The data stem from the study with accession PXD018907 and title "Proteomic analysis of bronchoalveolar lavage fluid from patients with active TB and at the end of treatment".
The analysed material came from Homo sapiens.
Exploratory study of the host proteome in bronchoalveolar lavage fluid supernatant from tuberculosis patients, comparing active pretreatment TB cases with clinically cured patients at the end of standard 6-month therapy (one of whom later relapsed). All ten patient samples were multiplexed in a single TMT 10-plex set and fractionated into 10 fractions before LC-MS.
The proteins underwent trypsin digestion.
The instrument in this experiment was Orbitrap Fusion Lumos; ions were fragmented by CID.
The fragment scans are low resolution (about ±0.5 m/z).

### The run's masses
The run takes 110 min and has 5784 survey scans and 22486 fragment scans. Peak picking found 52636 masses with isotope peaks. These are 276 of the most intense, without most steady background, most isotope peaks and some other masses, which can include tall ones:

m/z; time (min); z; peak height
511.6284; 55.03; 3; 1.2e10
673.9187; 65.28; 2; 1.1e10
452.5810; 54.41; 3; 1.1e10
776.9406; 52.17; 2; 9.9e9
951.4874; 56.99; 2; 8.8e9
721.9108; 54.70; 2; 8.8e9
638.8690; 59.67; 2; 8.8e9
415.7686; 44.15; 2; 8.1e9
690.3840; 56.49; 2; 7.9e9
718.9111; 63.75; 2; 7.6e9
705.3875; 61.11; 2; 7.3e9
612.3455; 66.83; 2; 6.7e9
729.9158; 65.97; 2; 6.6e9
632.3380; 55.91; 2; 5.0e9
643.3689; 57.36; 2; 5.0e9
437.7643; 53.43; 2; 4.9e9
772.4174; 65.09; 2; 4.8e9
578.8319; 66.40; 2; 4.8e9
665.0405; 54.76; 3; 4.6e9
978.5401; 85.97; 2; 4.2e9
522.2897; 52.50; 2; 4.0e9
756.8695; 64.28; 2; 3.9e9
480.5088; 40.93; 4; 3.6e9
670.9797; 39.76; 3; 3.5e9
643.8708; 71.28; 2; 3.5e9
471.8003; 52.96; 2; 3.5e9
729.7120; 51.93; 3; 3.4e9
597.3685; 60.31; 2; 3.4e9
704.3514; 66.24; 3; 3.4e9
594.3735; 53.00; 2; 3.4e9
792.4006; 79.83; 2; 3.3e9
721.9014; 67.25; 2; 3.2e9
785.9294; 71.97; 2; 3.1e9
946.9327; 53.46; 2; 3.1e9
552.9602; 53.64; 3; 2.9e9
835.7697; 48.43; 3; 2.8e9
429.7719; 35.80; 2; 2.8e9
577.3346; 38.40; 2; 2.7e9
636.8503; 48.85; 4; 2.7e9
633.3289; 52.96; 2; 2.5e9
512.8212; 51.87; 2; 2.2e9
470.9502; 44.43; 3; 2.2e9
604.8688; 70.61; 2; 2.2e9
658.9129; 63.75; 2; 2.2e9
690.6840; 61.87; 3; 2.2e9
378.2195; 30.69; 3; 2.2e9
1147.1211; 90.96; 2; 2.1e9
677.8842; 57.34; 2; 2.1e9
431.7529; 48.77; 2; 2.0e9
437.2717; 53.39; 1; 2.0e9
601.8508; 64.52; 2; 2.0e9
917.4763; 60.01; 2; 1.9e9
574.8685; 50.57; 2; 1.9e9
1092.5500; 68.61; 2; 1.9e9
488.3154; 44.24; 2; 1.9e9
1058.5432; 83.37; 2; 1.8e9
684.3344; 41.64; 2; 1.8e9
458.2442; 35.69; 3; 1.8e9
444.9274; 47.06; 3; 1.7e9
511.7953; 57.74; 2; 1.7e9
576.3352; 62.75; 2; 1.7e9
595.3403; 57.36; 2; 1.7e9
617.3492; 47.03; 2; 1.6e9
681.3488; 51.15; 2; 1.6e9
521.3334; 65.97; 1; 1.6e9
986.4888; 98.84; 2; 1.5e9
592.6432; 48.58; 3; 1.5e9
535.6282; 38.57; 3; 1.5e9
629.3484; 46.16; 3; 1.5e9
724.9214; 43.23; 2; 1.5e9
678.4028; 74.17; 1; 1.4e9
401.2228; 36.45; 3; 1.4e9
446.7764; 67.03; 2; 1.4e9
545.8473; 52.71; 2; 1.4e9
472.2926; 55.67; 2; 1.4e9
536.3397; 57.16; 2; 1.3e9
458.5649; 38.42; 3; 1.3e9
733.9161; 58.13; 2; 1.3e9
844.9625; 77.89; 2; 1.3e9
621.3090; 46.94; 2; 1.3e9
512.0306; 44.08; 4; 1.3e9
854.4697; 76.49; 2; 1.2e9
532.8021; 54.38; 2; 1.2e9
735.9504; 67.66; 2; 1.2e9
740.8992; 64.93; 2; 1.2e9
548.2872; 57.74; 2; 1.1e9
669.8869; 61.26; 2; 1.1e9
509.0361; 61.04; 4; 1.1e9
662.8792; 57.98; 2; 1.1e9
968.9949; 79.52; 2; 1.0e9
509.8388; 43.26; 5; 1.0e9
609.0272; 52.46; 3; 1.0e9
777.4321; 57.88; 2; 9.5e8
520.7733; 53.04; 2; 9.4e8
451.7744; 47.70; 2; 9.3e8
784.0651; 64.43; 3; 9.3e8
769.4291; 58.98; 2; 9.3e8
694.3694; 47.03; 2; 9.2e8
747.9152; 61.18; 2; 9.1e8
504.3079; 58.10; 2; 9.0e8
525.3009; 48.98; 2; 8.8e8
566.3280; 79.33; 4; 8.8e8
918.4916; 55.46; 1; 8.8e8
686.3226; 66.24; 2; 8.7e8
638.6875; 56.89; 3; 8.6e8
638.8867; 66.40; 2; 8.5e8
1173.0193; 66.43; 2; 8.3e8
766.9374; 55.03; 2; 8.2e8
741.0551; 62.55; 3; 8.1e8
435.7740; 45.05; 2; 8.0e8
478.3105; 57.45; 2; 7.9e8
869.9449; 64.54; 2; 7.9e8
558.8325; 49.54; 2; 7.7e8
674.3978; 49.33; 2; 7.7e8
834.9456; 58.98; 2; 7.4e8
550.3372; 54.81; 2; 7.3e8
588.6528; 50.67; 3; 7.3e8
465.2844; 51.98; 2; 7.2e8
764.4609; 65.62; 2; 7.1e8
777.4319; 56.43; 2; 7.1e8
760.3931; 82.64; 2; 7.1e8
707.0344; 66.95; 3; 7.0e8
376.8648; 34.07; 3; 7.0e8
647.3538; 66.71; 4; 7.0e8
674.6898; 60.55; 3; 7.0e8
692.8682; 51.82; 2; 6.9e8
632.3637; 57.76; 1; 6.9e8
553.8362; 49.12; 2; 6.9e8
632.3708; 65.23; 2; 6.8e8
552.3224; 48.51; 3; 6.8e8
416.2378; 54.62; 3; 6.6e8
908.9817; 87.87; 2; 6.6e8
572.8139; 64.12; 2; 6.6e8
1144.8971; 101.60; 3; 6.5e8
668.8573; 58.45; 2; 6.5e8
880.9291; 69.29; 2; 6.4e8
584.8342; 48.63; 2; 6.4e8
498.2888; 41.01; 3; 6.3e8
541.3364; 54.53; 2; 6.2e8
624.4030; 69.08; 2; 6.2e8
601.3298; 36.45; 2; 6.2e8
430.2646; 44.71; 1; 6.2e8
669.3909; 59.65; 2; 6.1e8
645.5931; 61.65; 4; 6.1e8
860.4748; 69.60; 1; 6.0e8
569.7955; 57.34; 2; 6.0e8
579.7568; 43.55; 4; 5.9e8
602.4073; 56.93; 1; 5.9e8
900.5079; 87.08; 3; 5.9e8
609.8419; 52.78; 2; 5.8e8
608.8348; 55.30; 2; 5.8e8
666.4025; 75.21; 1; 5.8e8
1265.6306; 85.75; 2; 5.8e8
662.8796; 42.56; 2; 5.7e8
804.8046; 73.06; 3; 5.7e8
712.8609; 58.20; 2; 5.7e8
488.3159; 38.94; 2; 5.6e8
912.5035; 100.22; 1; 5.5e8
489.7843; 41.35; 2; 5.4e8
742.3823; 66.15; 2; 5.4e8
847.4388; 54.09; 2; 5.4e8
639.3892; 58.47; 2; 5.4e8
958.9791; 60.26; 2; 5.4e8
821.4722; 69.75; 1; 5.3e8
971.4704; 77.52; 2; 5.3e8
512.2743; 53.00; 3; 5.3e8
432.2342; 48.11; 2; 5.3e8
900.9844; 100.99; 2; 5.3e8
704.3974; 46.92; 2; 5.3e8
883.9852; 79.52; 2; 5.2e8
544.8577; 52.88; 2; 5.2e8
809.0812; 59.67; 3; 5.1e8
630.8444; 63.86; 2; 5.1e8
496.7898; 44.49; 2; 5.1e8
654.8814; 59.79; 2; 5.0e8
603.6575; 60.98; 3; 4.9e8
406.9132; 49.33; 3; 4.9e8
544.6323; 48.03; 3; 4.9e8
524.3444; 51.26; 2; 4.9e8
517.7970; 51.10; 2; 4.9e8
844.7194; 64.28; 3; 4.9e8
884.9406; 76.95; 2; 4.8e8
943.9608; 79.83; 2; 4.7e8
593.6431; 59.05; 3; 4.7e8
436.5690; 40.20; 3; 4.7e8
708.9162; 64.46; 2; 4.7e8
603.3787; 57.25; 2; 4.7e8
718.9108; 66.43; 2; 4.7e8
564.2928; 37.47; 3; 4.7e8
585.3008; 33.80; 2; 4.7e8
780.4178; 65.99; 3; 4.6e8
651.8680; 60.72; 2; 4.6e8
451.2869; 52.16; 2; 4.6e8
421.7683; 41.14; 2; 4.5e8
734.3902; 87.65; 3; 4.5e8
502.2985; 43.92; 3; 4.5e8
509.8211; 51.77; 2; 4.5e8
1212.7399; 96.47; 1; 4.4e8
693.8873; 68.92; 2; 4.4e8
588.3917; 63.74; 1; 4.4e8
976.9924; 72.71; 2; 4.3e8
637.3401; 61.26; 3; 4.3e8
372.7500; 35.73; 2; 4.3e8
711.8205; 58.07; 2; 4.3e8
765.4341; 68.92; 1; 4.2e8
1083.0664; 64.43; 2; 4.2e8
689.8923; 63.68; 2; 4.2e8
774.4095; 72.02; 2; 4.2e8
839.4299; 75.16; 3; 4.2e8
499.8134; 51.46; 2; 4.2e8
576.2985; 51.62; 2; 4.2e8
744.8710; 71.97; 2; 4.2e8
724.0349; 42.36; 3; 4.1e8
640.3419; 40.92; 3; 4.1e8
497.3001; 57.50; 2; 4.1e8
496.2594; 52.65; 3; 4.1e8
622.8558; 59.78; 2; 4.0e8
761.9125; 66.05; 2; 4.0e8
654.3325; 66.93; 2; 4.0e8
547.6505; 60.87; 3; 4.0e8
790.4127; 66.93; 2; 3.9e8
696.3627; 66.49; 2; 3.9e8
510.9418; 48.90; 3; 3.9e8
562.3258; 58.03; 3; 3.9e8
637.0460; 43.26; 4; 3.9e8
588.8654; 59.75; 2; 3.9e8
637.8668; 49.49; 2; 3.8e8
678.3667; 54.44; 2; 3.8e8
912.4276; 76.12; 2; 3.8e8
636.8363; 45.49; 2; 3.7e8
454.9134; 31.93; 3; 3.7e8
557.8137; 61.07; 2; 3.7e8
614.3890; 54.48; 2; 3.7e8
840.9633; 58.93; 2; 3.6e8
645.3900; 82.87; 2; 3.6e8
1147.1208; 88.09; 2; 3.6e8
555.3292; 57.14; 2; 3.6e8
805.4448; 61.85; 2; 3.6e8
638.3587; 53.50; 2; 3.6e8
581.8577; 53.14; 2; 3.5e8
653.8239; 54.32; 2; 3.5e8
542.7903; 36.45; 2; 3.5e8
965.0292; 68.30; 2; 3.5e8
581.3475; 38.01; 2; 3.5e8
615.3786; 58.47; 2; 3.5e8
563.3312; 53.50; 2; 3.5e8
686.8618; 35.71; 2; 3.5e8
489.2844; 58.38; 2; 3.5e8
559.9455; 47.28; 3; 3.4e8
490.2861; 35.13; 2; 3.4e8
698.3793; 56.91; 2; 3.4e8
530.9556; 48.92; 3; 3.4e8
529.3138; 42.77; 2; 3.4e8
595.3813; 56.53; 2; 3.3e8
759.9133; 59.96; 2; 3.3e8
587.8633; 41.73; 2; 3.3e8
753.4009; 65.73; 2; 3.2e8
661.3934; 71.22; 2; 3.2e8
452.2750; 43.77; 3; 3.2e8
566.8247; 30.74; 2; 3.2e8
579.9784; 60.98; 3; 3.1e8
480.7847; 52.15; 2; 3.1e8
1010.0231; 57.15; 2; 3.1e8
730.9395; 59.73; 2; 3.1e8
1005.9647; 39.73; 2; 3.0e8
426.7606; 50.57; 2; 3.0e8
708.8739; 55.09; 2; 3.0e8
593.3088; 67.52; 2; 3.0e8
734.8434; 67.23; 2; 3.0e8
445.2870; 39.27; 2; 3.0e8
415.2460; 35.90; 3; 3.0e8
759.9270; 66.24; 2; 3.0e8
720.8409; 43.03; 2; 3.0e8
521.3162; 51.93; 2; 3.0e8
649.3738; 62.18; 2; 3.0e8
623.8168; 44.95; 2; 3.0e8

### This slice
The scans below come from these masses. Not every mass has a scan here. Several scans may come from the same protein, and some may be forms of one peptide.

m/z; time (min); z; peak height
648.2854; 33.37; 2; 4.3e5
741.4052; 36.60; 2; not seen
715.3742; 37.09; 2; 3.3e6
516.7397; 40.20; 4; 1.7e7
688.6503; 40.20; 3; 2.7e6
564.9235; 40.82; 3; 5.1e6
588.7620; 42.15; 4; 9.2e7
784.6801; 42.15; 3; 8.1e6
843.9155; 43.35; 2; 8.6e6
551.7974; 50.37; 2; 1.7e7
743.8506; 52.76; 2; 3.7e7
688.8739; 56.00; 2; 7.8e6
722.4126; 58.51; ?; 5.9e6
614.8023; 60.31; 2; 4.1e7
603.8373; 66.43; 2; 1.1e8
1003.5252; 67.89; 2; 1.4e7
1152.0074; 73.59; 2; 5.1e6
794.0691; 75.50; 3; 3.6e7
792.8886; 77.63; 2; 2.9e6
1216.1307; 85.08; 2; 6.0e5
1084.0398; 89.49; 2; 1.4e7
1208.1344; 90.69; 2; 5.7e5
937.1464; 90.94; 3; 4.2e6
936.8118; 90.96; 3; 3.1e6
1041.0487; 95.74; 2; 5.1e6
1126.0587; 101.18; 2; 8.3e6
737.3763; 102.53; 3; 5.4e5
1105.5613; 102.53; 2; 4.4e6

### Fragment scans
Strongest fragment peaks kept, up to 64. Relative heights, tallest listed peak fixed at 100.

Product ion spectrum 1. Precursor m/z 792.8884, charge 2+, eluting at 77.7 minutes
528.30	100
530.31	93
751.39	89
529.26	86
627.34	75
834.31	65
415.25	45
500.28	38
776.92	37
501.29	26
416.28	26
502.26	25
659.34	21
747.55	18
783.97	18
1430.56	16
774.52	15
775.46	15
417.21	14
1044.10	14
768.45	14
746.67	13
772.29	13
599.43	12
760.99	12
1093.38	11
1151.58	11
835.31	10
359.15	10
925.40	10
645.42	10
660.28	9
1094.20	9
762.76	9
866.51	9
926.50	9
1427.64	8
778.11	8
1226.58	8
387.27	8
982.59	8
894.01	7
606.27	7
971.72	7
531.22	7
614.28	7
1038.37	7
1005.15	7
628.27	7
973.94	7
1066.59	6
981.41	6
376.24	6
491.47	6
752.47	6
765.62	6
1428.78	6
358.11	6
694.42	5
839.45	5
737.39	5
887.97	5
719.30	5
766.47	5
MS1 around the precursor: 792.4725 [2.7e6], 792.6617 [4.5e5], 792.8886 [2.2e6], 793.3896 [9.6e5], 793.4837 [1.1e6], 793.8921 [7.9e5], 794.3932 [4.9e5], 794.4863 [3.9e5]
Proposed sequence: (tmt)-EC(cam)SLDFGLVC(cam)R [high]
Source protein: Mucin-5B (MUC5B, Q9HC84)
Ion assignments: b1 (359.15); y6++ (376.24); y4-NH3 (530.31); y4-NH3 M+1 (531.22); b3 (606.27); b4 (719.30); y6 (751.39); y6 M+1 (752.47); p-H2O++ (783.97); b5 (834.31); b5 M+1 (835.31); y7 (866.51); b6 (981.41); b7 (1038.37); y9 (1066.59); b8 (1151.58); y10 (1226.58)

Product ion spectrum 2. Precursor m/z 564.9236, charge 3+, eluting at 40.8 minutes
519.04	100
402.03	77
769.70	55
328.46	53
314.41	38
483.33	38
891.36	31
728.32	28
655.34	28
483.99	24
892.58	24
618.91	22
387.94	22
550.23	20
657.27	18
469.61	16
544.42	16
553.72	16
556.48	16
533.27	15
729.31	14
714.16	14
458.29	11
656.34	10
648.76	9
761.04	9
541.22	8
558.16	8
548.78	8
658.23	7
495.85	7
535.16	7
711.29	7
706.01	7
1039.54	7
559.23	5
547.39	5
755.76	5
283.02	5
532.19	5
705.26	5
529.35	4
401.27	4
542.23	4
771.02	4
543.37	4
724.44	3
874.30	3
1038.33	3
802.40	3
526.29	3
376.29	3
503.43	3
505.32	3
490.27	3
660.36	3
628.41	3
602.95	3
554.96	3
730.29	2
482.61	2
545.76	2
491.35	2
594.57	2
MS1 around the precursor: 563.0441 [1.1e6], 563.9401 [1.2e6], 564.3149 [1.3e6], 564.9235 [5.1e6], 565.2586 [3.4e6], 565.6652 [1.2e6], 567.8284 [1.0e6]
Proposed sequence: (tmt)-AGC(cam)HFYAVC(cam)NQH [high]
Source protein: Mucin-5B (MUC5B, Q9HC84)
Ion assignments: b4++ (328.46); b5++ (402.03); b6++ (483.33); a3 (490.27); b7++ (519.04); y4-NH3 (541.22); y4-NH3 M+1 (542.23); y4 (558.16); b9++ (648.76); b4 (655.34); b4 M+1 (656.34); y5 (657.27); y5 M+1 (658.23); y6 (728.32); y6 M+1 (729.31); b11++ (769.70); b5 (802.40); y7 (891.36); y8 (1038.33)

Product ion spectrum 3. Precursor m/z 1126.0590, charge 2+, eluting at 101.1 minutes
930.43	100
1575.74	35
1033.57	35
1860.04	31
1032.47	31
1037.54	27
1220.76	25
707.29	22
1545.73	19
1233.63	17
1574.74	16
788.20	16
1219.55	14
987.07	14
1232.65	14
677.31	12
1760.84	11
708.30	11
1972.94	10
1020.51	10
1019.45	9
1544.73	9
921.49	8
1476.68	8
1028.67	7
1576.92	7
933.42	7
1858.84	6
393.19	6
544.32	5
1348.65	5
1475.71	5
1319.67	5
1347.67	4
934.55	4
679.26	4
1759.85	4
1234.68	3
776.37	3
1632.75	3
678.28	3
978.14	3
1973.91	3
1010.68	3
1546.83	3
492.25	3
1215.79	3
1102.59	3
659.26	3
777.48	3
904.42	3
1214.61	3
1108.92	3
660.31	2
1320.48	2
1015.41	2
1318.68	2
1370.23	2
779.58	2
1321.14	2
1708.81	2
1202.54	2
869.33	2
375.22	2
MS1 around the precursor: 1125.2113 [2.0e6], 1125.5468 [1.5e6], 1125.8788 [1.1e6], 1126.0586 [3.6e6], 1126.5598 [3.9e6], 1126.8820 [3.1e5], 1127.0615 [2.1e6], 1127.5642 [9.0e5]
Proposed sequence: (tmt)-AENYPEVSIDQVGQVLTC(cam) [high]
Source protein: Mucin-5B (MUC5B, Q9HC84)
Ion assignments: y3-H2O (375.22); y3 (393.19); y4 (492.25); b3 (544.32); y6-H2O (659.26); y6 (677.31); y6 M+1 (678.28); a4 (679.26); b4 (707.29); b4 M+1 (708.30); y8 (904.42); b6 (933.42); b6 M+1 (934.55); b7-NH3 (1015.41); y9 (1019.45); b7 (1032.47); b8-NH3 (1102.59); y11-NH3 (1202.54); b9-H2O (1214.61); y11 (1219.55); b9 (1232.65); y12 (1318.68); a10 (1319.67); b10 (1347.67); b11 (1475.71); y14 (1544.73); b12 (1574.74); b14 (1759.85); b15 (1858.84)

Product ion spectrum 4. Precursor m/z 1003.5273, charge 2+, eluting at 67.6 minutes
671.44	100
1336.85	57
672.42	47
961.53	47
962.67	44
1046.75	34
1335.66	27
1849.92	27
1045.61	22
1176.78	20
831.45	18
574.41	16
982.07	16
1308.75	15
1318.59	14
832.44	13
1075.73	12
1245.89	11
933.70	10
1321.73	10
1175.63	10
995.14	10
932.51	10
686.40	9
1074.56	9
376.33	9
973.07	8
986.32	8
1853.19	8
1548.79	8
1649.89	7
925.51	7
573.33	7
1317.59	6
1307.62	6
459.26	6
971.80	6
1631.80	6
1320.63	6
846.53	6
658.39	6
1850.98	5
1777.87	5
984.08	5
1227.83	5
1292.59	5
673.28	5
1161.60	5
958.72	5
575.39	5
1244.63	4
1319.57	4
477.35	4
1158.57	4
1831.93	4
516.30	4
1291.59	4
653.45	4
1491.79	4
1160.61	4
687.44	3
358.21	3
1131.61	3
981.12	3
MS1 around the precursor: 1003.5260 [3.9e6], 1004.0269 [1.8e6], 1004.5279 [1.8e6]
Proposed sequence: (tmt)-GATGGLC(cam)DLTC(cam)PPTK(tmt) [high]
Source protein: Mucin-5B (MUC5B, Q9HC84)
Ion assignments: b2 (358.21); y1 (376.33); b3 (459.26); y2 (477.35); b4 (516.30); b5 (573.33); y3 (574.41); y3 M+1 (575.39); y4-H2O (653.45); a6 (658.39); y4 (671.44); y4 M+1 (672.42); b6 (686.40); b6 M+1 (687.44); y5 (831.45); b7 (846.53); y6 (932.51); b8 (961.53); y7 (1045.61); b9 (1074.56); b10-NH3 (1158.57); y8 (1160.61); b10 (1175.63); a11 (1307.62); b11-H2O (1317.59); b11-NH3 (1318.59); b11-NH3 M+1 (1319.57); y9 (1320.63); b11 (1335.66); y13-NH3 (1631.80)

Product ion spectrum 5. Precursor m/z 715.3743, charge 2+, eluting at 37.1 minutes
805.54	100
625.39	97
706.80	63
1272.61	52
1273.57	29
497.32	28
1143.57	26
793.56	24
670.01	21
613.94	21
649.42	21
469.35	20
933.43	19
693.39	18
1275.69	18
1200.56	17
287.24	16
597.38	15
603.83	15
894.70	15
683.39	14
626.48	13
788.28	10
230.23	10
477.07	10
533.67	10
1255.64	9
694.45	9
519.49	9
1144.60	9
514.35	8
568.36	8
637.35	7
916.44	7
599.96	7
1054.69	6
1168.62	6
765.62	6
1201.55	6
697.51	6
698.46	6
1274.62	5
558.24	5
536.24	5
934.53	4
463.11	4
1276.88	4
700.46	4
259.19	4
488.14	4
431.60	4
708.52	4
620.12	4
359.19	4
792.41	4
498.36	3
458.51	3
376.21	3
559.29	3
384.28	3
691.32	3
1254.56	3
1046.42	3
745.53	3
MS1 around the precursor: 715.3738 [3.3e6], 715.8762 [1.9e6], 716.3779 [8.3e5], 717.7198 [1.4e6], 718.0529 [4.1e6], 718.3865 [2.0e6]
Proposed sequence: (tmt)-GPIQPATC(cam)NSR [high]
Source protein: Mucin-5B (MUC5B, Q9HC84)
Ion assignments: a1 (259.19); b1 (287.24); y3-NH3 (359.19); y3 (376.21); b2 (384.28); a3 (469.35); b3 (497.32); b3 M+1 (498.36); y4 (536.24); a4 (597.38); b4 (625.39); b4 M+1 (626.48); y5 (637.35); y6-NH3 (691.32); p-H2O++ (706.80); y7-NH3 (788.28); b6 (793.56); y7 (805.54); y8-NH3 (916.44); y8 (933.43); y8 M+1 (934.53); y9 (1046.42); b8 (1054.69); y10 (1143.57); y10 M+1 (1144.60); b9 (1168.62); b10 (1255.64)

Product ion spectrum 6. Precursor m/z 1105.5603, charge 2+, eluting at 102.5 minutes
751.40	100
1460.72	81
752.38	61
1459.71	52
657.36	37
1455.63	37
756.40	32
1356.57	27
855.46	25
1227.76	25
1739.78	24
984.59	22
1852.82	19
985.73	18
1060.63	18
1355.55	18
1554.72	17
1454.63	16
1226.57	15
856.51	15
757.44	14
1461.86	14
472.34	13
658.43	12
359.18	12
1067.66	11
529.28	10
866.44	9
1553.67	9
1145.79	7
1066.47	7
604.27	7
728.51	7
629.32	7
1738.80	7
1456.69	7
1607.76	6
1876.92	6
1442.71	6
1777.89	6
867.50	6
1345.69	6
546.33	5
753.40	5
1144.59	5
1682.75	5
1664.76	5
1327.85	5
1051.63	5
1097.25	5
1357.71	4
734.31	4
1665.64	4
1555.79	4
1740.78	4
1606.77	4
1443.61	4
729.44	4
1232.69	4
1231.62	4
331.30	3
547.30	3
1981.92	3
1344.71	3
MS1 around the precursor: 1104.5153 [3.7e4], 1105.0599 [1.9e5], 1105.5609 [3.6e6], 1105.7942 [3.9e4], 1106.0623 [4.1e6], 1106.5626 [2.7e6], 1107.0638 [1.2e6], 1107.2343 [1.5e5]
Compared with scan 1, this peptide measures about 625.34 Da heavier. Shared peaks include that scan's b1, y6, y7, y9 and y10. Shifted by that mass: scan 1's b3 to 1231.62 (b9 here), b4 to 1344.71 (b10 here), b5 to 1459.71 (b11 here), b6 to 1606.77 (b12 here).
Proposed sequence: (tmt)-ELGQVVEC(cam)SLDFGLVC(cam)R [high]
Source protein: Mucin-5B (MUC5B, Q9HC84)
Ion assignments: a1 (331.30); b1 (359.18); b2 (472.34); b3 (529.28); y4 (547.30); y5 (604.27); a4 (629.32); b4 (657.36); b4 M+1 (658.43); a5 (728.51); y6-NH3 (734.31); y6 (751.40); y6 M+1 (752.38); b5 (756.40); b5 M+1 (757.44); b6 (855.46); b6 M+1 (856.51); y7 (866.44); y7 M+1 (867.50); b7 (984.59); y9 (1066.47); b8 (1144.59); y10 (1226.57); b9 (1231.62); b10 (1344.71); y11 (1355.55); b11-NH3 (1442.71); b11-NH3 M+1 (1443.61); y12 (1454.63); b11 (1459.71); y13 (1553.67); b12 (1606.77); y14-NH3 (1664.76); y14-NH3 M+1 (1665.64); y15 (1738.80)

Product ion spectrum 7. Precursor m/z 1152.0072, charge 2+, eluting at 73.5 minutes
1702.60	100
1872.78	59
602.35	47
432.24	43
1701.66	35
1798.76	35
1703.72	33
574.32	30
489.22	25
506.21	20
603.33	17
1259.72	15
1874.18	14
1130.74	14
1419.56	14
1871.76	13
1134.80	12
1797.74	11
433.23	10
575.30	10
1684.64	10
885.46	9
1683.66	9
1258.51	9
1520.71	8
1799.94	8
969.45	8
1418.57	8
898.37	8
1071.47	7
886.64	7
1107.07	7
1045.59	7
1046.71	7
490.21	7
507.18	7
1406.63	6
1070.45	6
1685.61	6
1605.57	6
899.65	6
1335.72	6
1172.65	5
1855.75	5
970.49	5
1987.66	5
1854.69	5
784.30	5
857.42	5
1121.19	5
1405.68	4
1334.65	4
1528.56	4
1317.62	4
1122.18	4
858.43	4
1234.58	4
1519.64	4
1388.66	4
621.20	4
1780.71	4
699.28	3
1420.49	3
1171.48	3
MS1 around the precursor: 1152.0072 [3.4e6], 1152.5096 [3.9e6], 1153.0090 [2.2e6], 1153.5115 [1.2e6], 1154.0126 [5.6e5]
Proposed sequence: (tmt)-SDGLPWC(cam)STTANYDTDDR [high]
Source protein: Matrix metalloproteinase-9 (MMP9, P14780)
Ion assignments: b2 (432.24); b2 M+1 (433.23); b3 (489.22); b3 M+1 (490.21); y4 (506.21); y4 M+1 (507.18); a4 (574.32); b4 (602.35); b4 M+1 (603.33); y5 (621.20); b5 (699.28); y6 (784.30); a6 (857.42); b6 (885.46); y7 (898.37); y8 (969.45); y8 M+1 (970.49); b7 (1045.59); y9 (1070.45); y10 (1171.48); y11 (1258.51); b10-NH3 (1317.62); b10 (1334.65); b11-NH3 (1388.66); b11 (1405.68); y12 (1418.57); b12 (1519.64); y14-H2O (1683.66); y14 (1701.66); b14-NH3 (1780.71); b14 (1797.74); y16-NH3 (1854.69); y16-NH3 M+1 (1855.75); y16 (1871.76)

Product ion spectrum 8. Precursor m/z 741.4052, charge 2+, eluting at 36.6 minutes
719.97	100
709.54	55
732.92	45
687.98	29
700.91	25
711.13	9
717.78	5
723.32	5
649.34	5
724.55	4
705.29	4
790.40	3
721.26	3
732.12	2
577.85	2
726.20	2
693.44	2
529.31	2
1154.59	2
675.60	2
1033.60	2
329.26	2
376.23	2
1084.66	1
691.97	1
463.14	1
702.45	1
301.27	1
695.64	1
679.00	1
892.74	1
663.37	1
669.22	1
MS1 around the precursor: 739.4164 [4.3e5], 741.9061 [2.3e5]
Proposed sequence: (tmt)-VAEM(ox)R(cit)GESK(tmt) [very low]
Source protein: Matrix metalloproteinase-9 (MMP9, P14780), if the peptide is right
Ion assignments: y1 (376.23); b3 (529.31); y4 (649.34)

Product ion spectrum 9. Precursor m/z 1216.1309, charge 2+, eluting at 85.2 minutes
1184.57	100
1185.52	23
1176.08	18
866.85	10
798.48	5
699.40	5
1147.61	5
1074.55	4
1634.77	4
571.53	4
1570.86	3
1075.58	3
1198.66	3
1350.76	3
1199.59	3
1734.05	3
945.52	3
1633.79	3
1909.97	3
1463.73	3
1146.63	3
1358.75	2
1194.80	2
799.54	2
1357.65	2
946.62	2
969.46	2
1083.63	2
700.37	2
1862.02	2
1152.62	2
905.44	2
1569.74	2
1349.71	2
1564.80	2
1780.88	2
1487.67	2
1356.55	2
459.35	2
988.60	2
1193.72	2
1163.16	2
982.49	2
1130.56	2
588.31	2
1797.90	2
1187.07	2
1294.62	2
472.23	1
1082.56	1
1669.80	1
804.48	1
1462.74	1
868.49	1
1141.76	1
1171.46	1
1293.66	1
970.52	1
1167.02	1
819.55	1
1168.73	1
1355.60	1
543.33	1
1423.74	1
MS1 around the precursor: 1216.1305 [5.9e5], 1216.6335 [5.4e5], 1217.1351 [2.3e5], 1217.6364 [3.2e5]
Proposed sequence: (tmt)-QNVQVFEFQLTSEEM(ox)K(tmt) [fairly high]
Source protein: Aldo-keto reductase family 1 member C1 (AKR1C1, Q04828) (or a close relative)
Ion assignments: b3 (571.53); b4 (699.40); b4 M+1 (700.37); b5 (798.48); b5 M+1 (799.54); y12++ (866.85); b6 (945.52); y6 (969.46); y6 M+1 (970.52); b7 (1074.55); b7 M+1 (1075.58); y7 (1082.56); b9 (1349.71); y9 (1357.65); b10 (1462.74)

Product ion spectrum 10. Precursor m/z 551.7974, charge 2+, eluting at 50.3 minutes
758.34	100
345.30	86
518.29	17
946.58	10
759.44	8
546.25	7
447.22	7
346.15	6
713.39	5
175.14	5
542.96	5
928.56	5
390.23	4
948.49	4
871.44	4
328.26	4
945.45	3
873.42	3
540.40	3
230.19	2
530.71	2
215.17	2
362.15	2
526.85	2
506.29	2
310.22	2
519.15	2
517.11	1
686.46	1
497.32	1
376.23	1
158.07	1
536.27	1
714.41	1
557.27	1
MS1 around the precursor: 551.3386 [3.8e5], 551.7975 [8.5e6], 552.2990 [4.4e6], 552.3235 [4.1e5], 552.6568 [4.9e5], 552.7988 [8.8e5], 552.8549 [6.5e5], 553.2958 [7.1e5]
Proposed sequence: (tmt)-C(cam)GVPDLGR [high]
Source protein: Matrix metalloproteinase-9 (MMP9, P14780)
Ion assignments: y1 (175.14); y2-NH3 (215.17); y3-NH3 (328.26); y3 (345.30); a1 (362.15); b1 (390.23); b2 (447.22); a3 (518.29); y5-NH3 (540.40); p-H2O++ (542.96); b3 (546.25); y7 (713.39); y7 M+1 (714.41); b5 (758.34); b5 M+1 (759.44); b6 (871.44); b7 (928.56)

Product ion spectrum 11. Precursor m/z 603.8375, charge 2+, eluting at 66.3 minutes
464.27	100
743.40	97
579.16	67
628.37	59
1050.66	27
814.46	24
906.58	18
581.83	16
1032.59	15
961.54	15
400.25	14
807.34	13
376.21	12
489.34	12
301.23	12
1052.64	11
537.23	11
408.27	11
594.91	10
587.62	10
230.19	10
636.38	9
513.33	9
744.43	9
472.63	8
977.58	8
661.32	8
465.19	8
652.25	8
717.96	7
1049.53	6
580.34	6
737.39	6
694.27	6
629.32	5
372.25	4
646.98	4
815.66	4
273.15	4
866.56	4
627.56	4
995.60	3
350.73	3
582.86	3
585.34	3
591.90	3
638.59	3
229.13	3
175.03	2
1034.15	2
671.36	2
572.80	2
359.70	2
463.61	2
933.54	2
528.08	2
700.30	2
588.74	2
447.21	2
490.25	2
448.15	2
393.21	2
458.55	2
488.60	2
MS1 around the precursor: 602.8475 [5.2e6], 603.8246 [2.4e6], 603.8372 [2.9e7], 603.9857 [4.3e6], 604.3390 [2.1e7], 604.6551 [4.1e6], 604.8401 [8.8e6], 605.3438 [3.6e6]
Proposed sequence: (tmt)-AVIDDAFAR [high]
Source protein: Matrix metalloproteinase-9 (MMP9, P14780)
Ion assignments: y1 (175.03); y2-NH3 (229.13); a1 (273.15); b1 (301.23); a2 (372.25); y3-NH3 (376.21); y3 (393.21); b2 (400.25); y4-NH3 (447.21); y4 (464.27); y4 M+1 (465.19); b3 (513.33); y5 (579.16); y5 M+1 (580.34); p-H2O++ (594.91); b4 (628.37); b4 M+1 (629.32); y6 (694.27); b5 (743.40); b5 M+1 (744.43); y7 (807.34); b6 (814.46); b6 M+1 (815.66); y8 (906.58); b7 (961.54); b8 (1032.59)

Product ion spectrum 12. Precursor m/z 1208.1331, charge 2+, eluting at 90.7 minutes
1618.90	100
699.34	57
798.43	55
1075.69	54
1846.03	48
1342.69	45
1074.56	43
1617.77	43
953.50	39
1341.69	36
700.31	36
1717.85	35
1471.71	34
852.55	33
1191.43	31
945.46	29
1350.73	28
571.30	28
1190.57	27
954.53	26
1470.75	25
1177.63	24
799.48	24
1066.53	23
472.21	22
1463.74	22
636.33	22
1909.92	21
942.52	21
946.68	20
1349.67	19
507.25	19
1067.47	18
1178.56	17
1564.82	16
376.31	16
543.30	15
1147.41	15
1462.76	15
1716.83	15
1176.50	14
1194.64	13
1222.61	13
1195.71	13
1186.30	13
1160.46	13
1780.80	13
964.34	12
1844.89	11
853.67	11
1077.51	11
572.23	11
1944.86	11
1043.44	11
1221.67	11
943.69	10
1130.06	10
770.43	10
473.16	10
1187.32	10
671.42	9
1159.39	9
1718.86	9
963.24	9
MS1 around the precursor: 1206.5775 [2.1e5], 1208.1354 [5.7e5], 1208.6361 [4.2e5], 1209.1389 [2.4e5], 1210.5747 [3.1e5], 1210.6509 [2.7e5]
Relative to scan 9, this peptide measures about 16.00 Da lighter. Recurring here: scan 9's b3, b4, b5, b6, b7, b9 and b10. Moved by the same mass: scan 9's y6 to 953.50, y7 to 1066.53, y9 to 1341.69.
Proposed sequence: (tmt)-QNVQVFEFQLTSEEMK(tmt) [high]
Source protein: Aldo-keto reductase family 1 member C1 (AKR1C1, Q04828) (or a close relative)
Ion assignments: y1 (376.31); b2 (472.21); y2 (507.25); a3 (543.30); b3 (571.30); b3 M+1 (572.23); y3 (636.33); a4 or y9++ (671.42); b4 (699.34); a5 (770.43); b5 (798.43); b5 M+1 (799.48); y5 (852.55); y5 M+1 (853.67); b6 (945.46); y6 (953.50); y6 M+1 (954.53); y7 (1066.53); y7 M+1 (1067.47); b7 (1074.56); y8-H2O (1176.50); y8-NH3 (1177.63); y8-NH3 M+1 (1178.56); y8 (1194.64); b8 (1221.67); y9 (1341.69); b9 (1349.67); b10 (1462.76); y10 (1470.75); y11 (1617.77); y12 (1716.83); y13 (1844.89)

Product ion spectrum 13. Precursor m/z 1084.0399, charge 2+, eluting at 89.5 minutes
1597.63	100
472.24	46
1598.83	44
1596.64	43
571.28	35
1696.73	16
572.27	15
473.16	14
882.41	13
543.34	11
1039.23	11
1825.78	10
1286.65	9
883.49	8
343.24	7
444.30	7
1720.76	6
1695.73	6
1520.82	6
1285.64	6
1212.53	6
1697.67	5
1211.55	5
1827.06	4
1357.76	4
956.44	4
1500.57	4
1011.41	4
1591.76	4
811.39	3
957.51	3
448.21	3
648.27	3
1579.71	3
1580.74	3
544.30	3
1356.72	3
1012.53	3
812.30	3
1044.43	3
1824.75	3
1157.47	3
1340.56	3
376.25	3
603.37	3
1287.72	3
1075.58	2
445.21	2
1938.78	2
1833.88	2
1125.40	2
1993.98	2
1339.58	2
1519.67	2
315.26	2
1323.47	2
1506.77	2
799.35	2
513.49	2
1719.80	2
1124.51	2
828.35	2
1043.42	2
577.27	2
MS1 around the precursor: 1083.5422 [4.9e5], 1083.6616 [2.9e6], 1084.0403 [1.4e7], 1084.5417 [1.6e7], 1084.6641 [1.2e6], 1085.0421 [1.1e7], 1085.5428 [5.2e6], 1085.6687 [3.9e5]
Proposed sequence: (tmt)-LEVPC(cam)QSLEAYAELC(cam)R [high]
Source protein: Mucin-5B (MUC5B, Q9HC84)
Ion assignments: a1 (315.26); b1 (343.24); a2 (444.30); y3 (448.21); b2 (472.24); b2 M+1 (473.16); a3 (543.34); b3 (571.28); b3 M+1 (572.27); y4 (577.27); y5 (648.27); y6 (811.39); b5 (828.35); y7 (882.41); y7 M+1 (883.49); b6 (956.44); y8 (1011.41); y8 M+1 (1012.53); b7 (1043.42); y9 (1124.51); y10 (1211.55); b9 (1285.64); b10 (1356.72); b11 (1519.67); y13-NH3 (1579.71); y13-NH3 M+1 (1580.74); y13 (1596.64); y14 (1695.73); b13 (1719.80); y15 (1824.75)

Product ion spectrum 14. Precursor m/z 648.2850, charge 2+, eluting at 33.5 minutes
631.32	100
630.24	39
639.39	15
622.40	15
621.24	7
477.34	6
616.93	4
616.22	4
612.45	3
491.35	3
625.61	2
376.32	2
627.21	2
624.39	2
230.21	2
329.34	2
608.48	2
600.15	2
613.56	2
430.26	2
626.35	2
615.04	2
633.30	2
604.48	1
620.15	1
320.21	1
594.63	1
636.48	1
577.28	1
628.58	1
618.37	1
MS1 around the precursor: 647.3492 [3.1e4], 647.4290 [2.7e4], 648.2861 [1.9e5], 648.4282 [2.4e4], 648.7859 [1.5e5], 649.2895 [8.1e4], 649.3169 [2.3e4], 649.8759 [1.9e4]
Proposed sequence: none found

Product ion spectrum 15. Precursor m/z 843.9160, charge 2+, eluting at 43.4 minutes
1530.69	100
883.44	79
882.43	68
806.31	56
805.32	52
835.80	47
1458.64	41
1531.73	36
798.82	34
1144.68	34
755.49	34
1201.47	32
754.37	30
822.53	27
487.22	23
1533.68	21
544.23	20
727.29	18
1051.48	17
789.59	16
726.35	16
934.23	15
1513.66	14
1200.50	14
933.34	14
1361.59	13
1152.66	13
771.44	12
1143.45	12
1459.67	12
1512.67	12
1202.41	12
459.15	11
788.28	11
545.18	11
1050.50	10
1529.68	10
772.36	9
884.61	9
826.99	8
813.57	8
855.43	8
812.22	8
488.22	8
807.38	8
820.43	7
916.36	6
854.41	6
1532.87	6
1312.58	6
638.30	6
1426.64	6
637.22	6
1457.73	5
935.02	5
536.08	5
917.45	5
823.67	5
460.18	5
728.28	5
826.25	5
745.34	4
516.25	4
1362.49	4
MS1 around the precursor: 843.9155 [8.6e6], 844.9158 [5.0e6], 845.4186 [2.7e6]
Against scan 5, this peptide measures about 257.08 Da heavier. Shared peaks include scan 5's y4, y5, y7, y8 and y10. Shifted by that mass: scan 5's b1 to 544.23 (b3 here), b3 to 754.37 (b5 here), b4 to 882.43 (b6 here), b6 to 1050.50 (b8 here), b10 to 1512.67 (b12 here).
Proposed sequence: (tmt)-PC(cam)GPIQPATC(cam)NSR [high]
Source protein: Mucin-5B (MUC5B, Q9HC84)
Ion assignments: a2 (459.15); b2 (487.22); b2 M+1 (488.22); a3 (516.25); y4 (536.08); b3 (544.23); y5 (637.22); a5 (726.35); b5 (754.37); y7-NH3 (788.28); y7 (805.32); p-NH3++ (835.80); a6 (854.41); b6 (882.43); y8-NH3 (916.36); y8 (933.34); b8 (1050.50); y10 (1143.45); y11 (1200.50); b12 (1512.67)

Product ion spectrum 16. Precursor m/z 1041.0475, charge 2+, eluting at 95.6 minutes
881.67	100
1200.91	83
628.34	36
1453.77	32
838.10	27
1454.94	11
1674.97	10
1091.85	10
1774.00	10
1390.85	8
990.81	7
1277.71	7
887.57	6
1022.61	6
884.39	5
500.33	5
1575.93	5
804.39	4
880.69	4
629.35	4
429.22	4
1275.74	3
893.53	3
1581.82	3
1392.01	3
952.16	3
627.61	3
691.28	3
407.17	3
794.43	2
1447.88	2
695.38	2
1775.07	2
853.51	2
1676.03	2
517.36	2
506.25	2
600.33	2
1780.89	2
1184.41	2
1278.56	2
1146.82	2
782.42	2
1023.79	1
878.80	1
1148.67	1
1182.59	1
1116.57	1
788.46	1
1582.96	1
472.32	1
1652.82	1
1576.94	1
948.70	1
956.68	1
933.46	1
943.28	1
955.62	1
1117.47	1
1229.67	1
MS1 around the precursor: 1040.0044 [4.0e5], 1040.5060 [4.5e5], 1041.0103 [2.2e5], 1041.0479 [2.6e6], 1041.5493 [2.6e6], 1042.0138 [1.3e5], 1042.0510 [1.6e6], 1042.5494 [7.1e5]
Proposed sequence: (tmt)-AQAQPGVPLGELGQVVEC(cam) [high]
Source protein: Mucin-5B (MUC5B, Q9HC84)
Ion assignments: y3 (407.17); b2 (429.22); a3 (472.32); b3 (500.33); y4 (506.25); a4 (600.33); b4 (628.34); b4 M+1 (629.35); y6 (691.28); y7 (804.39); a7 (853.51); b7 (881.67); y8 (933.46); b9 (1091.85); b10 (1148.67); y11-H2O (1182.59); b11 (1277.71); b11 M+1 (1278.56); b12 (1390.85); b12 M+1 (1392.01); b13 (1447.88); y14 (1453.77); y14 M+1 (1454.94); b14 (1575.93); b14 M+1 (1576.94); y15 (1581.82); y15 M+1 (1582.96); b15 (1674.97); b15 M+1 (1676.03); b16 (1774.00); b16 M+1 (1775.07)

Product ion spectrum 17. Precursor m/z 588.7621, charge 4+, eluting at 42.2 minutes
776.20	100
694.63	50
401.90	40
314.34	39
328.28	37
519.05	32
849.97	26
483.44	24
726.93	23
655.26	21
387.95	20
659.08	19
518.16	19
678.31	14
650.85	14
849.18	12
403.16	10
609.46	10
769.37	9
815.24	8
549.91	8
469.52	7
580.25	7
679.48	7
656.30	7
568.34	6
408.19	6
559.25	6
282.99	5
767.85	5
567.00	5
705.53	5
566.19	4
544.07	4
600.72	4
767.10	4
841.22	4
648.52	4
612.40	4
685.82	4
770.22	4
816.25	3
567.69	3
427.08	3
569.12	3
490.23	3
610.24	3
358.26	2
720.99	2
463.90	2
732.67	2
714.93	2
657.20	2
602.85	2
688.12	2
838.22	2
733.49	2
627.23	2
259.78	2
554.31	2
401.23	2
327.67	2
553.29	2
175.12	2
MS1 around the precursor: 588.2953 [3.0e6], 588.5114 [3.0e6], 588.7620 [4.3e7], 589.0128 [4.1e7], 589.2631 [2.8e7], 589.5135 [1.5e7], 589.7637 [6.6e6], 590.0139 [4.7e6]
Relative to scan 2, this peptide measures about 659.27 Da heavier. The peaks in common include that scan's b4, b4++, b5++, b6++, b7++ and b11++.
Proposed sequence: (tmt)-AGC(cam)HFYAVC(cam)NQHC(cam)DIDR [high]
Source protein: Mucin-5B (MUC5B, Q9HC84)
Ion assignments: b4++ (328.28); b2 (358.26); b5++ (401.90); y3 (403.16); b6++ (483.44); a3 (490.23); y4 or b3 (518.16); b7++ (519.05); b8++ (568.34); y9++ (609.46); b14+++ (650.85); b4 (655.26); b4 M+1 (656.30); y10++ (659.08); y5 (678.31); y5 M+1 (679.48); y11++ (694.63); b16+++ (726.93); b11++ (769.37); y12++ (776.20); y6 (815.24); y6 M+1 (816.25); y13++ (849.18)

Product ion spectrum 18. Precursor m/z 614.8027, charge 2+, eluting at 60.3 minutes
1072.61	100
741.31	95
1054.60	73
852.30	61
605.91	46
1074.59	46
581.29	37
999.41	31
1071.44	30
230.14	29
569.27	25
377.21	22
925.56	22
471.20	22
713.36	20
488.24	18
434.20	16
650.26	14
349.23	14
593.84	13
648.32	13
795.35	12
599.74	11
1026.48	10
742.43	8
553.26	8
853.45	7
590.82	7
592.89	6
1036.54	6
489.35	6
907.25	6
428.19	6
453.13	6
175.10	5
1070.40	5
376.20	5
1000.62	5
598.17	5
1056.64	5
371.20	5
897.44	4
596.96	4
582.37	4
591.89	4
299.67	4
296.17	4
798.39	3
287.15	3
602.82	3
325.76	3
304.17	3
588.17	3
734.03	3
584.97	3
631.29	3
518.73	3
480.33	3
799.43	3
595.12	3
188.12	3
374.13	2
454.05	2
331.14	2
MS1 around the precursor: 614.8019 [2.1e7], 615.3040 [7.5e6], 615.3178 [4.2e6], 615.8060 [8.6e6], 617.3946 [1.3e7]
Proposed sequence: (tmt)-FGFC(cam)PSER [high]
Source protein: Matrix metalloproteinase-9 (MMP9, P14780)
Ion assignments: y1 (175.10); y2-NH3 (287.15); y2 (304.17); a1 (349.23); y3-NH3 (374.13); b1 (377.21); b2 (434.20); y4-NH3 (471.20); y4 (488.24); y4 M+1 (489.35); a3 (553.26); b3 (581.29); b3 M+1 (582.37); p-H2O++ (605.91); y5-NH3 (631.29); y5 (648.32); a4 (713.36); b4 (741.31); b4 M+1 (742.43); y6 (795.35); y7 (852.30); y7 M+1 (853.45); a6 (897.44); b6 (925.56); a7 (1026.48); b7-H2O (1036.54); b7 (1054.60)

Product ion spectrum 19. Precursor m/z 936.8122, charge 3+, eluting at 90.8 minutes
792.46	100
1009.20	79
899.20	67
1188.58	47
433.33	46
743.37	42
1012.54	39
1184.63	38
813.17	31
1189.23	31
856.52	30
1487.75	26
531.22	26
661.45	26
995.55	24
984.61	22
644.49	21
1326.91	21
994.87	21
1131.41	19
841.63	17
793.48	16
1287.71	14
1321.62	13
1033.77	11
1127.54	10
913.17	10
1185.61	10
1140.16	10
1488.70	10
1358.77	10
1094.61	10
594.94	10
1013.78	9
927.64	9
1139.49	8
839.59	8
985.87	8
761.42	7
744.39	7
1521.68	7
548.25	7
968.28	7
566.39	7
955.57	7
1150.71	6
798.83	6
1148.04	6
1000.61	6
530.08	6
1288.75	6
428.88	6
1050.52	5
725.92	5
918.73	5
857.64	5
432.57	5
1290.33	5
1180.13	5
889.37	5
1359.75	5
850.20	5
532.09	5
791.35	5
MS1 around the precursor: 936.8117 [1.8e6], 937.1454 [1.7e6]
Proposed sequence: (tmt)-DADIVIQFGVAEHGDGYPFDGK(tmt) [high]
Source protein: Matrix metalloproteinase-9 (MMP9, P14780)
Ion assignments: y2 (433.33); b3 (531.22); b3 M+1 (532.09); y3 (548.25); b9++ (594.94); b4 or b10++ (644.49); y10++ (661.45); y11++ (725.92); b5 (743.37); y12++ (761.42); y5 (792.46); y5 M+1 (793.48); b13++ (813.17); y14++ (839.59); b14++ (841.63); b6 (856.52); b6 M+1 (857.64); b15++ (899.20); y15++ (913.17); b16++ (927.64); y6 (955.57); b7 (984.61); y7-NH3 (995.55); b17++ (1009.20); y7 (1012.54); y17++ (1033.77); y8 (1127.54); b19++ or y19-NH3++ (1131.41); y19++ (1139.49); y9 (1184.63); y9 M+1 (1185.61); b20++ or b9 (1188.58); b10 (1287.71); b10 M+1 (1288.75); y10 (1321.62); b11 (1358.77); b11 M+1 (1359.75); b12 (1487.75); b12 M+1 (1488.70); y12 (1521.68)

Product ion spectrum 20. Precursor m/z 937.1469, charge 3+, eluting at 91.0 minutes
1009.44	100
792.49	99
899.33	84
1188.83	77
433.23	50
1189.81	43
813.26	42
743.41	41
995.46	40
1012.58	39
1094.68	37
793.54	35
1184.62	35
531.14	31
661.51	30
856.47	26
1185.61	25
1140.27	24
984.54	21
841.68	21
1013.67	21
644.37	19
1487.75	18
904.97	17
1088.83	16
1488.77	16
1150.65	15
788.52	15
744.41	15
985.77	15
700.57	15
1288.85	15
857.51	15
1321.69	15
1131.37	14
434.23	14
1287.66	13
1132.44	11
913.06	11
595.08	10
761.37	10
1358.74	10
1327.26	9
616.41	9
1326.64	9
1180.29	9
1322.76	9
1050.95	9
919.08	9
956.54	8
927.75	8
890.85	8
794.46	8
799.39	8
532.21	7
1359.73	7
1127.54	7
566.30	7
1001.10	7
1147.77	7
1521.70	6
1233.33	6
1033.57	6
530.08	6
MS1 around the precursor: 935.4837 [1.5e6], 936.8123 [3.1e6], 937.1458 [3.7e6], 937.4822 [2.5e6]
Proposed sequence: (tmt)-DADIVIQFGVAEHGDGYPFDGK(tmt) with an M+1 precursor [high]
Source protein: Matrix metalloproteinase-9 (MMP9, P14780)
Ion assignments: y2 (433.23); y2 M+1 (434.23); b3 (531.14); b3 M+1 (532.21); b8++ (566.30); b4 (644.37); y10++ (661.51); b5 (743.41); y12++ (761.37); y5 (792.49); y5 M+1 (793.54); b13++ (813.26); b14++ (841.68); b6 (856.47); b6 M+1 (857.51); b15++ (899.33); y15++ (913.06); b16++ (927.75); a7 (956.54); b7 (984.54); y7-NH3 (995.46); b17++ (1009.44); y7 (1012.58); y7 M+1 (1013.67); y17++ (1033.57); y8 (1127.54); b19++ or y19-NH3++ (1131.37); y9 (1184.62); y9 M+1 (1185.61); b20++ (1188.83); b10 (1287.66); y10 (1321.69); y10 M+1 (1322.76); b11 (1358.74); b11 M+1 (1359.73); b12 (1487.75); b12 M+1 (1488.77); y12 (1521.70)

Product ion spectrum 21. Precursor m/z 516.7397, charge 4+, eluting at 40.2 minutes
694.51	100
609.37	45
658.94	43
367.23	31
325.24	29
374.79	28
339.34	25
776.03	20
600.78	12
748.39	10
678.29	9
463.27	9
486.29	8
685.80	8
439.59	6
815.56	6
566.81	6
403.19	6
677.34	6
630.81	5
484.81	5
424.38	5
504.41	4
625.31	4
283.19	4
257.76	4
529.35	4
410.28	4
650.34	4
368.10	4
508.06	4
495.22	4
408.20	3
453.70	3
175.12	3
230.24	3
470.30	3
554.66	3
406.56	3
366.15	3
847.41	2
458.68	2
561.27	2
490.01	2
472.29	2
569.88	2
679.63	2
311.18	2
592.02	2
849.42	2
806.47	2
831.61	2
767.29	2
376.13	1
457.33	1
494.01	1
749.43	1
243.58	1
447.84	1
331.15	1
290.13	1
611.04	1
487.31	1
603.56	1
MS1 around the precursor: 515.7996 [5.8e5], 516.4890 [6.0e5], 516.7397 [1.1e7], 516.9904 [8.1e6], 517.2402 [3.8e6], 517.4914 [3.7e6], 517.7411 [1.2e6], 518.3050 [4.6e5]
Compared with scan 17, this peptide measures about 288.09 Da lighter. Shared peaks include that scan's y3, y5, y9++, y10++, y11++ and y12++. Shifted by that mass, divided by the ion's charge: that scan's b4 to 367.23 (b1 here), b5++ to 257.76 (b2++ here), b6++ to 339.34 (b3++ here), b7++ to 374.79 (b4++ here), b8++ to 424.38 (b5++ here).
Proposed sequence: (tmt)-HFYAVC(cam)NQHC(cam)DIDR [high]
Source protein: Mucin-5B (MUC5B, Q9HC84)
Ion assignments: y1 (175.12); b2++ (257.76); b3++ (339.34); b1 (367.23); b1 M+1 (368.10); b4++ (374.79); y3 (403.19); y6++ (408.20); b5++ (424.38); a2 (486.29); y8++ (529.35); b7++ (561.27); y9++ (609.37); b8++ (625.31); y10++ (658.94); b3 (677.34); y5 (678.29); y11++ (694.51); b4 (748.39); b4 M+1 (749.43); y12++ (776.03); b5 (847.41)

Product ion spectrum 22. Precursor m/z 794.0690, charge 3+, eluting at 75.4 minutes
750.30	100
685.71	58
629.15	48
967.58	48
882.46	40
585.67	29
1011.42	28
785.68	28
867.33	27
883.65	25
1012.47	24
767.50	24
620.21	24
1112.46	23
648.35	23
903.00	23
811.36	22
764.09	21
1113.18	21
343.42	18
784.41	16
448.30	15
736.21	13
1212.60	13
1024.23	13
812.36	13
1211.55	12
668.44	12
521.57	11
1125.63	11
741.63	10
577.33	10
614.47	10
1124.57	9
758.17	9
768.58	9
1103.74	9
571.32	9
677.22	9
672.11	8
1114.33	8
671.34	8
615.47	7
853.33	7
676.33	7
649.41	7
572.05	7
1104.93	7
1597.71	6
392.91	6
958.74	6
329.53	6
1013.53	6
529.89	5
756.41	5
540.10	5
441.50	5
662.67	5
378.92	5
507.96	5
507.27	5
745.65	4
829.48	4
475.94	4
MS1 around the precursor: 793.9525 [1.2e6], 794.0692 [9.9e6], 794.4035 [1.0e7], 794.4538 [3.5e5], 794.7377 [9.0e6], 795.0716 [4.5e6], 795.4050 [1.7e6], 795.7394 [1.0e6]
Compared with scan 13, this peptide measures about 213.12 Da heavier. The peaks in common include scan 13's y3, y4, y5, y6, y7, y8, y9 and y10. Shifted by that mass: that scan's b3 to 784.41 (b5 here).
Proposed sequence: (tmt)-GRLEVPC(cam)QSLEAYAELC(cam)R [high]
Source protein: Mucin-5B (MUC5B, Q9HC84)
Ion assignments: b4++ (343.42); b5++ (392.91); y3 (448.30); b7++ (521.57); y4 (577.33); b8++ (585.67); b9-H2O++ or b9-NH3++ (620.21); b9++ (629.15); y5 (648.35); y5 M+1 (649.41); b4-NH3 (668.44); b10-H2O++ (676.33); b10++ (685.71); y12++ or b11++ (750.30); b5-NH3 (767.50); b5-NH3 M+1 (768.58); b5 (784.41); b12++ (785.68); y6 (811.36); y6 M+1 (812.36); b13++ (867.33); y7 (882.46); y7 M+1 (883.65); y8 (1011.42); b17++ (1103.74); y9 (1124.57); y10 (1211.55)

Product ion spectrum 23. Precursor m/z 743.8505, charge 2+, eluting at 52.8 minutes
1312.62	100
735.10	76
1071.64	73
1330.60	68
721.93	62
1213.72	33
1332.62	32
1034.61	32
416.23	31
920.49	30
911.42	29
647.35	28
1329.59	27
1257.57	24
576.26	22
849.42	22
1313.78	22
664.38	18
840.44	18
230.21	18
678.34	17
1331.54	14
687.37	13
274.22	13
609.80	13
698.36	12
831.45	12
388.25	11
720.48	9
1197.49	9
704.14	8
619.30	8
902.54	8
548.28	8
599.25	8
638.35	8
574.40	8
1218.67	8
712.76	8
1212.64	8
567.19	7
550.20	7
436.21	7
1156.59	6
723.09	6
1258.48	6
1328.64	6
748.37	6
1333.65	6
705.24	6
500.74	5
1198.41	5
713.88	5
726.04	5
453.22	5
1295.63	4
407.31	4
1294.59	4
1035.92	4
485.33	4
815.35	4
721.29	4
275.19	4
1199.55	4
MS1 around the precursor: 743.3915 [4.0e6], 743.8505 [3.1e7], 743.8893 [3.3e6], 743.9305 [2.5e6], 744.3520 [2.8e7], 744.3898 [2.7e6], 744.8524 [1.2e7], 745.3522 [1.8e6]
Proposed sequence: (tmt)-WC(cam)ATTANYDR [high]
Source protein: Matrix metalloproteinase-9 (MMP9, P14780)
Ion assignments: a1 (388.25); b1 (416.23); y3-NH3 (436.21); y3 (453.22); a2 (548.28); y4-NH3 (550.20); y4 (567.19); b2 (576.26); a3 (619.30); y5 (638.35); b3 (647.35); a4 (720.48); p-H2O++ (735.10); b4 (748.37); b5-H2O (831.45); y7 (840.44); b5 (849.42); b6-H2O (902.54); y8 (911.42); b6 (920.49); b7 (1034.61); y9 (1071.64); b8 (1197.49); b8 M+1 (1198.41); b9-H2O (1294.59); b9-NH3 (1295.63); b9 (1312.62); b9 M+1 (1313.78)

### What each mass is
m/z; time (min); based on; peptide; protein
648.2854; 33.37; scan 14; unknown; -
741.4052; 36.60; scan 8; (tmt)-VAEM(ox)R(cit)GESK(tmt) (only a guess); MMP9, if the peptide is right
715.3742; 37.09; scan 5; (tmt)-GPIQPATC(cam)NSR; MUC5B
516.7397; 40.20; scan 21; (tmt)-HFYAVC(cam)NQHC(cam)DIDR; MUC5B
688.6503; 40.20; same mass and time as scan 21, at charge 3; (tmt)-HFYAVC(cam)NQHC(cam)DIDR; MUC5B
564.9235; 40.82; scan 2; (tmt)-AGC(cam)HFYAVC(cam)NQH; MUC5B
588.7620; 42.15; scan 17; (tmt)-AGC(cam)HFYAVC(cam)NQHC(cam)DIDR; MUC5B
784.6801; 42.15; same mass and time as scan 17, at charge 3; (tmt)-AGC(cam)HFYAVC(cam)NQHC(cam)DIDR; MUC5B
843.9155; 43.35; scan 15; (tmt)-PC(cam)GPIQPATC(cam)NSR; MUC5B
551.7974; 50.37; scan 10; (tmt)-C(cam)GVPDLGR; MMP9
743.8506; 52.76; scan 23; (tmt)-WC(cam)ATTANYDR; MMP9
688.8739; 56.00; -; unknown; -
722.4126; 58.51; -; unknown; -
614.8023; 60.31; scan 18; (tmt)-FGFC(cam)PSER; MMP9
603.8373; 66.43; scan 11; (tmt)-AVIDDAFAR; MMP9
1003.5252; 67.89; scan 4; (tmt)-GATGGLC(cam)DLTC(cam)PPTK(tmt); MUC5B
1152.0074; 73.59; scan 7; (tmt)-SDGLPWC(cam)STTANYDTDDR; MMP9
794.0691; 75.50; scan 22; (tmt)-GRLEVPC(cam)QSLEAYAELC(cam)R; MUC5B
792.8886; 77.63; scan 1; (tmt)-EC(cam)SLDFGLVC(cam)R; MUC5B
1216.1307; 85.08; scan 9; (tmt)-QNVQVFEFQLTSEEM(ox)K(tmt); AKR1C1 (or a close relative)
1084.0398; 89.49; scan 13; (tmt)-LEVPC(cam)QSLEAYAELC(cam)R; MUC5B
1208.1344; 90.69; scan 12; (tmt)-QNVQVFEFQLTSEEMK(tmt); AKR1C1 (or a close relative)
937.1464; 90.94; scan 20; (tmt)-DADIVIQFGVAEHGDGYPFDGK(tmt) with an M+1 precursor; MMP9
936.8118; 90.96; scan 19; (tmt)-DADIVIQFGVAEHGDGYPFDGK(tmt); MMP9
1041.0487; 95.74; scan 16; (tmt)-AQAQPGVPLGELGQVVEC(cam); MUC5B
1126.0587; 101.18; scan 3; (tmt)-AENYPEVSIDQVGQVLTC(cam); MUC5B
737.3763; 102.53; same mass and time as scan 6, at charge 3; (tmt)-ELGQVVEC(cam)SLDFGLVC(cam)R; MUC5B
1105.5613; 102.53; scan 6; (tmt)-ELGQVVEC(cam)SLDFGLVC(cam)R; MUC5B

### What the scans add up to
- Scans 1, 2, 3, 4, 5, 6, 13, 15, 16, 17, 21 and 22: 12 peptides of Mucin-5B (MUC5B, Q9HC84). These scans cover residues 1832-1849, 2372-2388, 4176-4193, 4965-4981, 5322-5339, 5349-5363 and 5367-5379 of its 5762 residues.
- Scans 7, 10, 11, 18, 19, 20 and 23: 6 peptides of Matrix metalloproteinase-9 (MMP9, P14780). These scans cover residues 99-106, 135-143, 163-184, 250-275 and 313-322 of its 707 residues. Scan 8 may belong here too.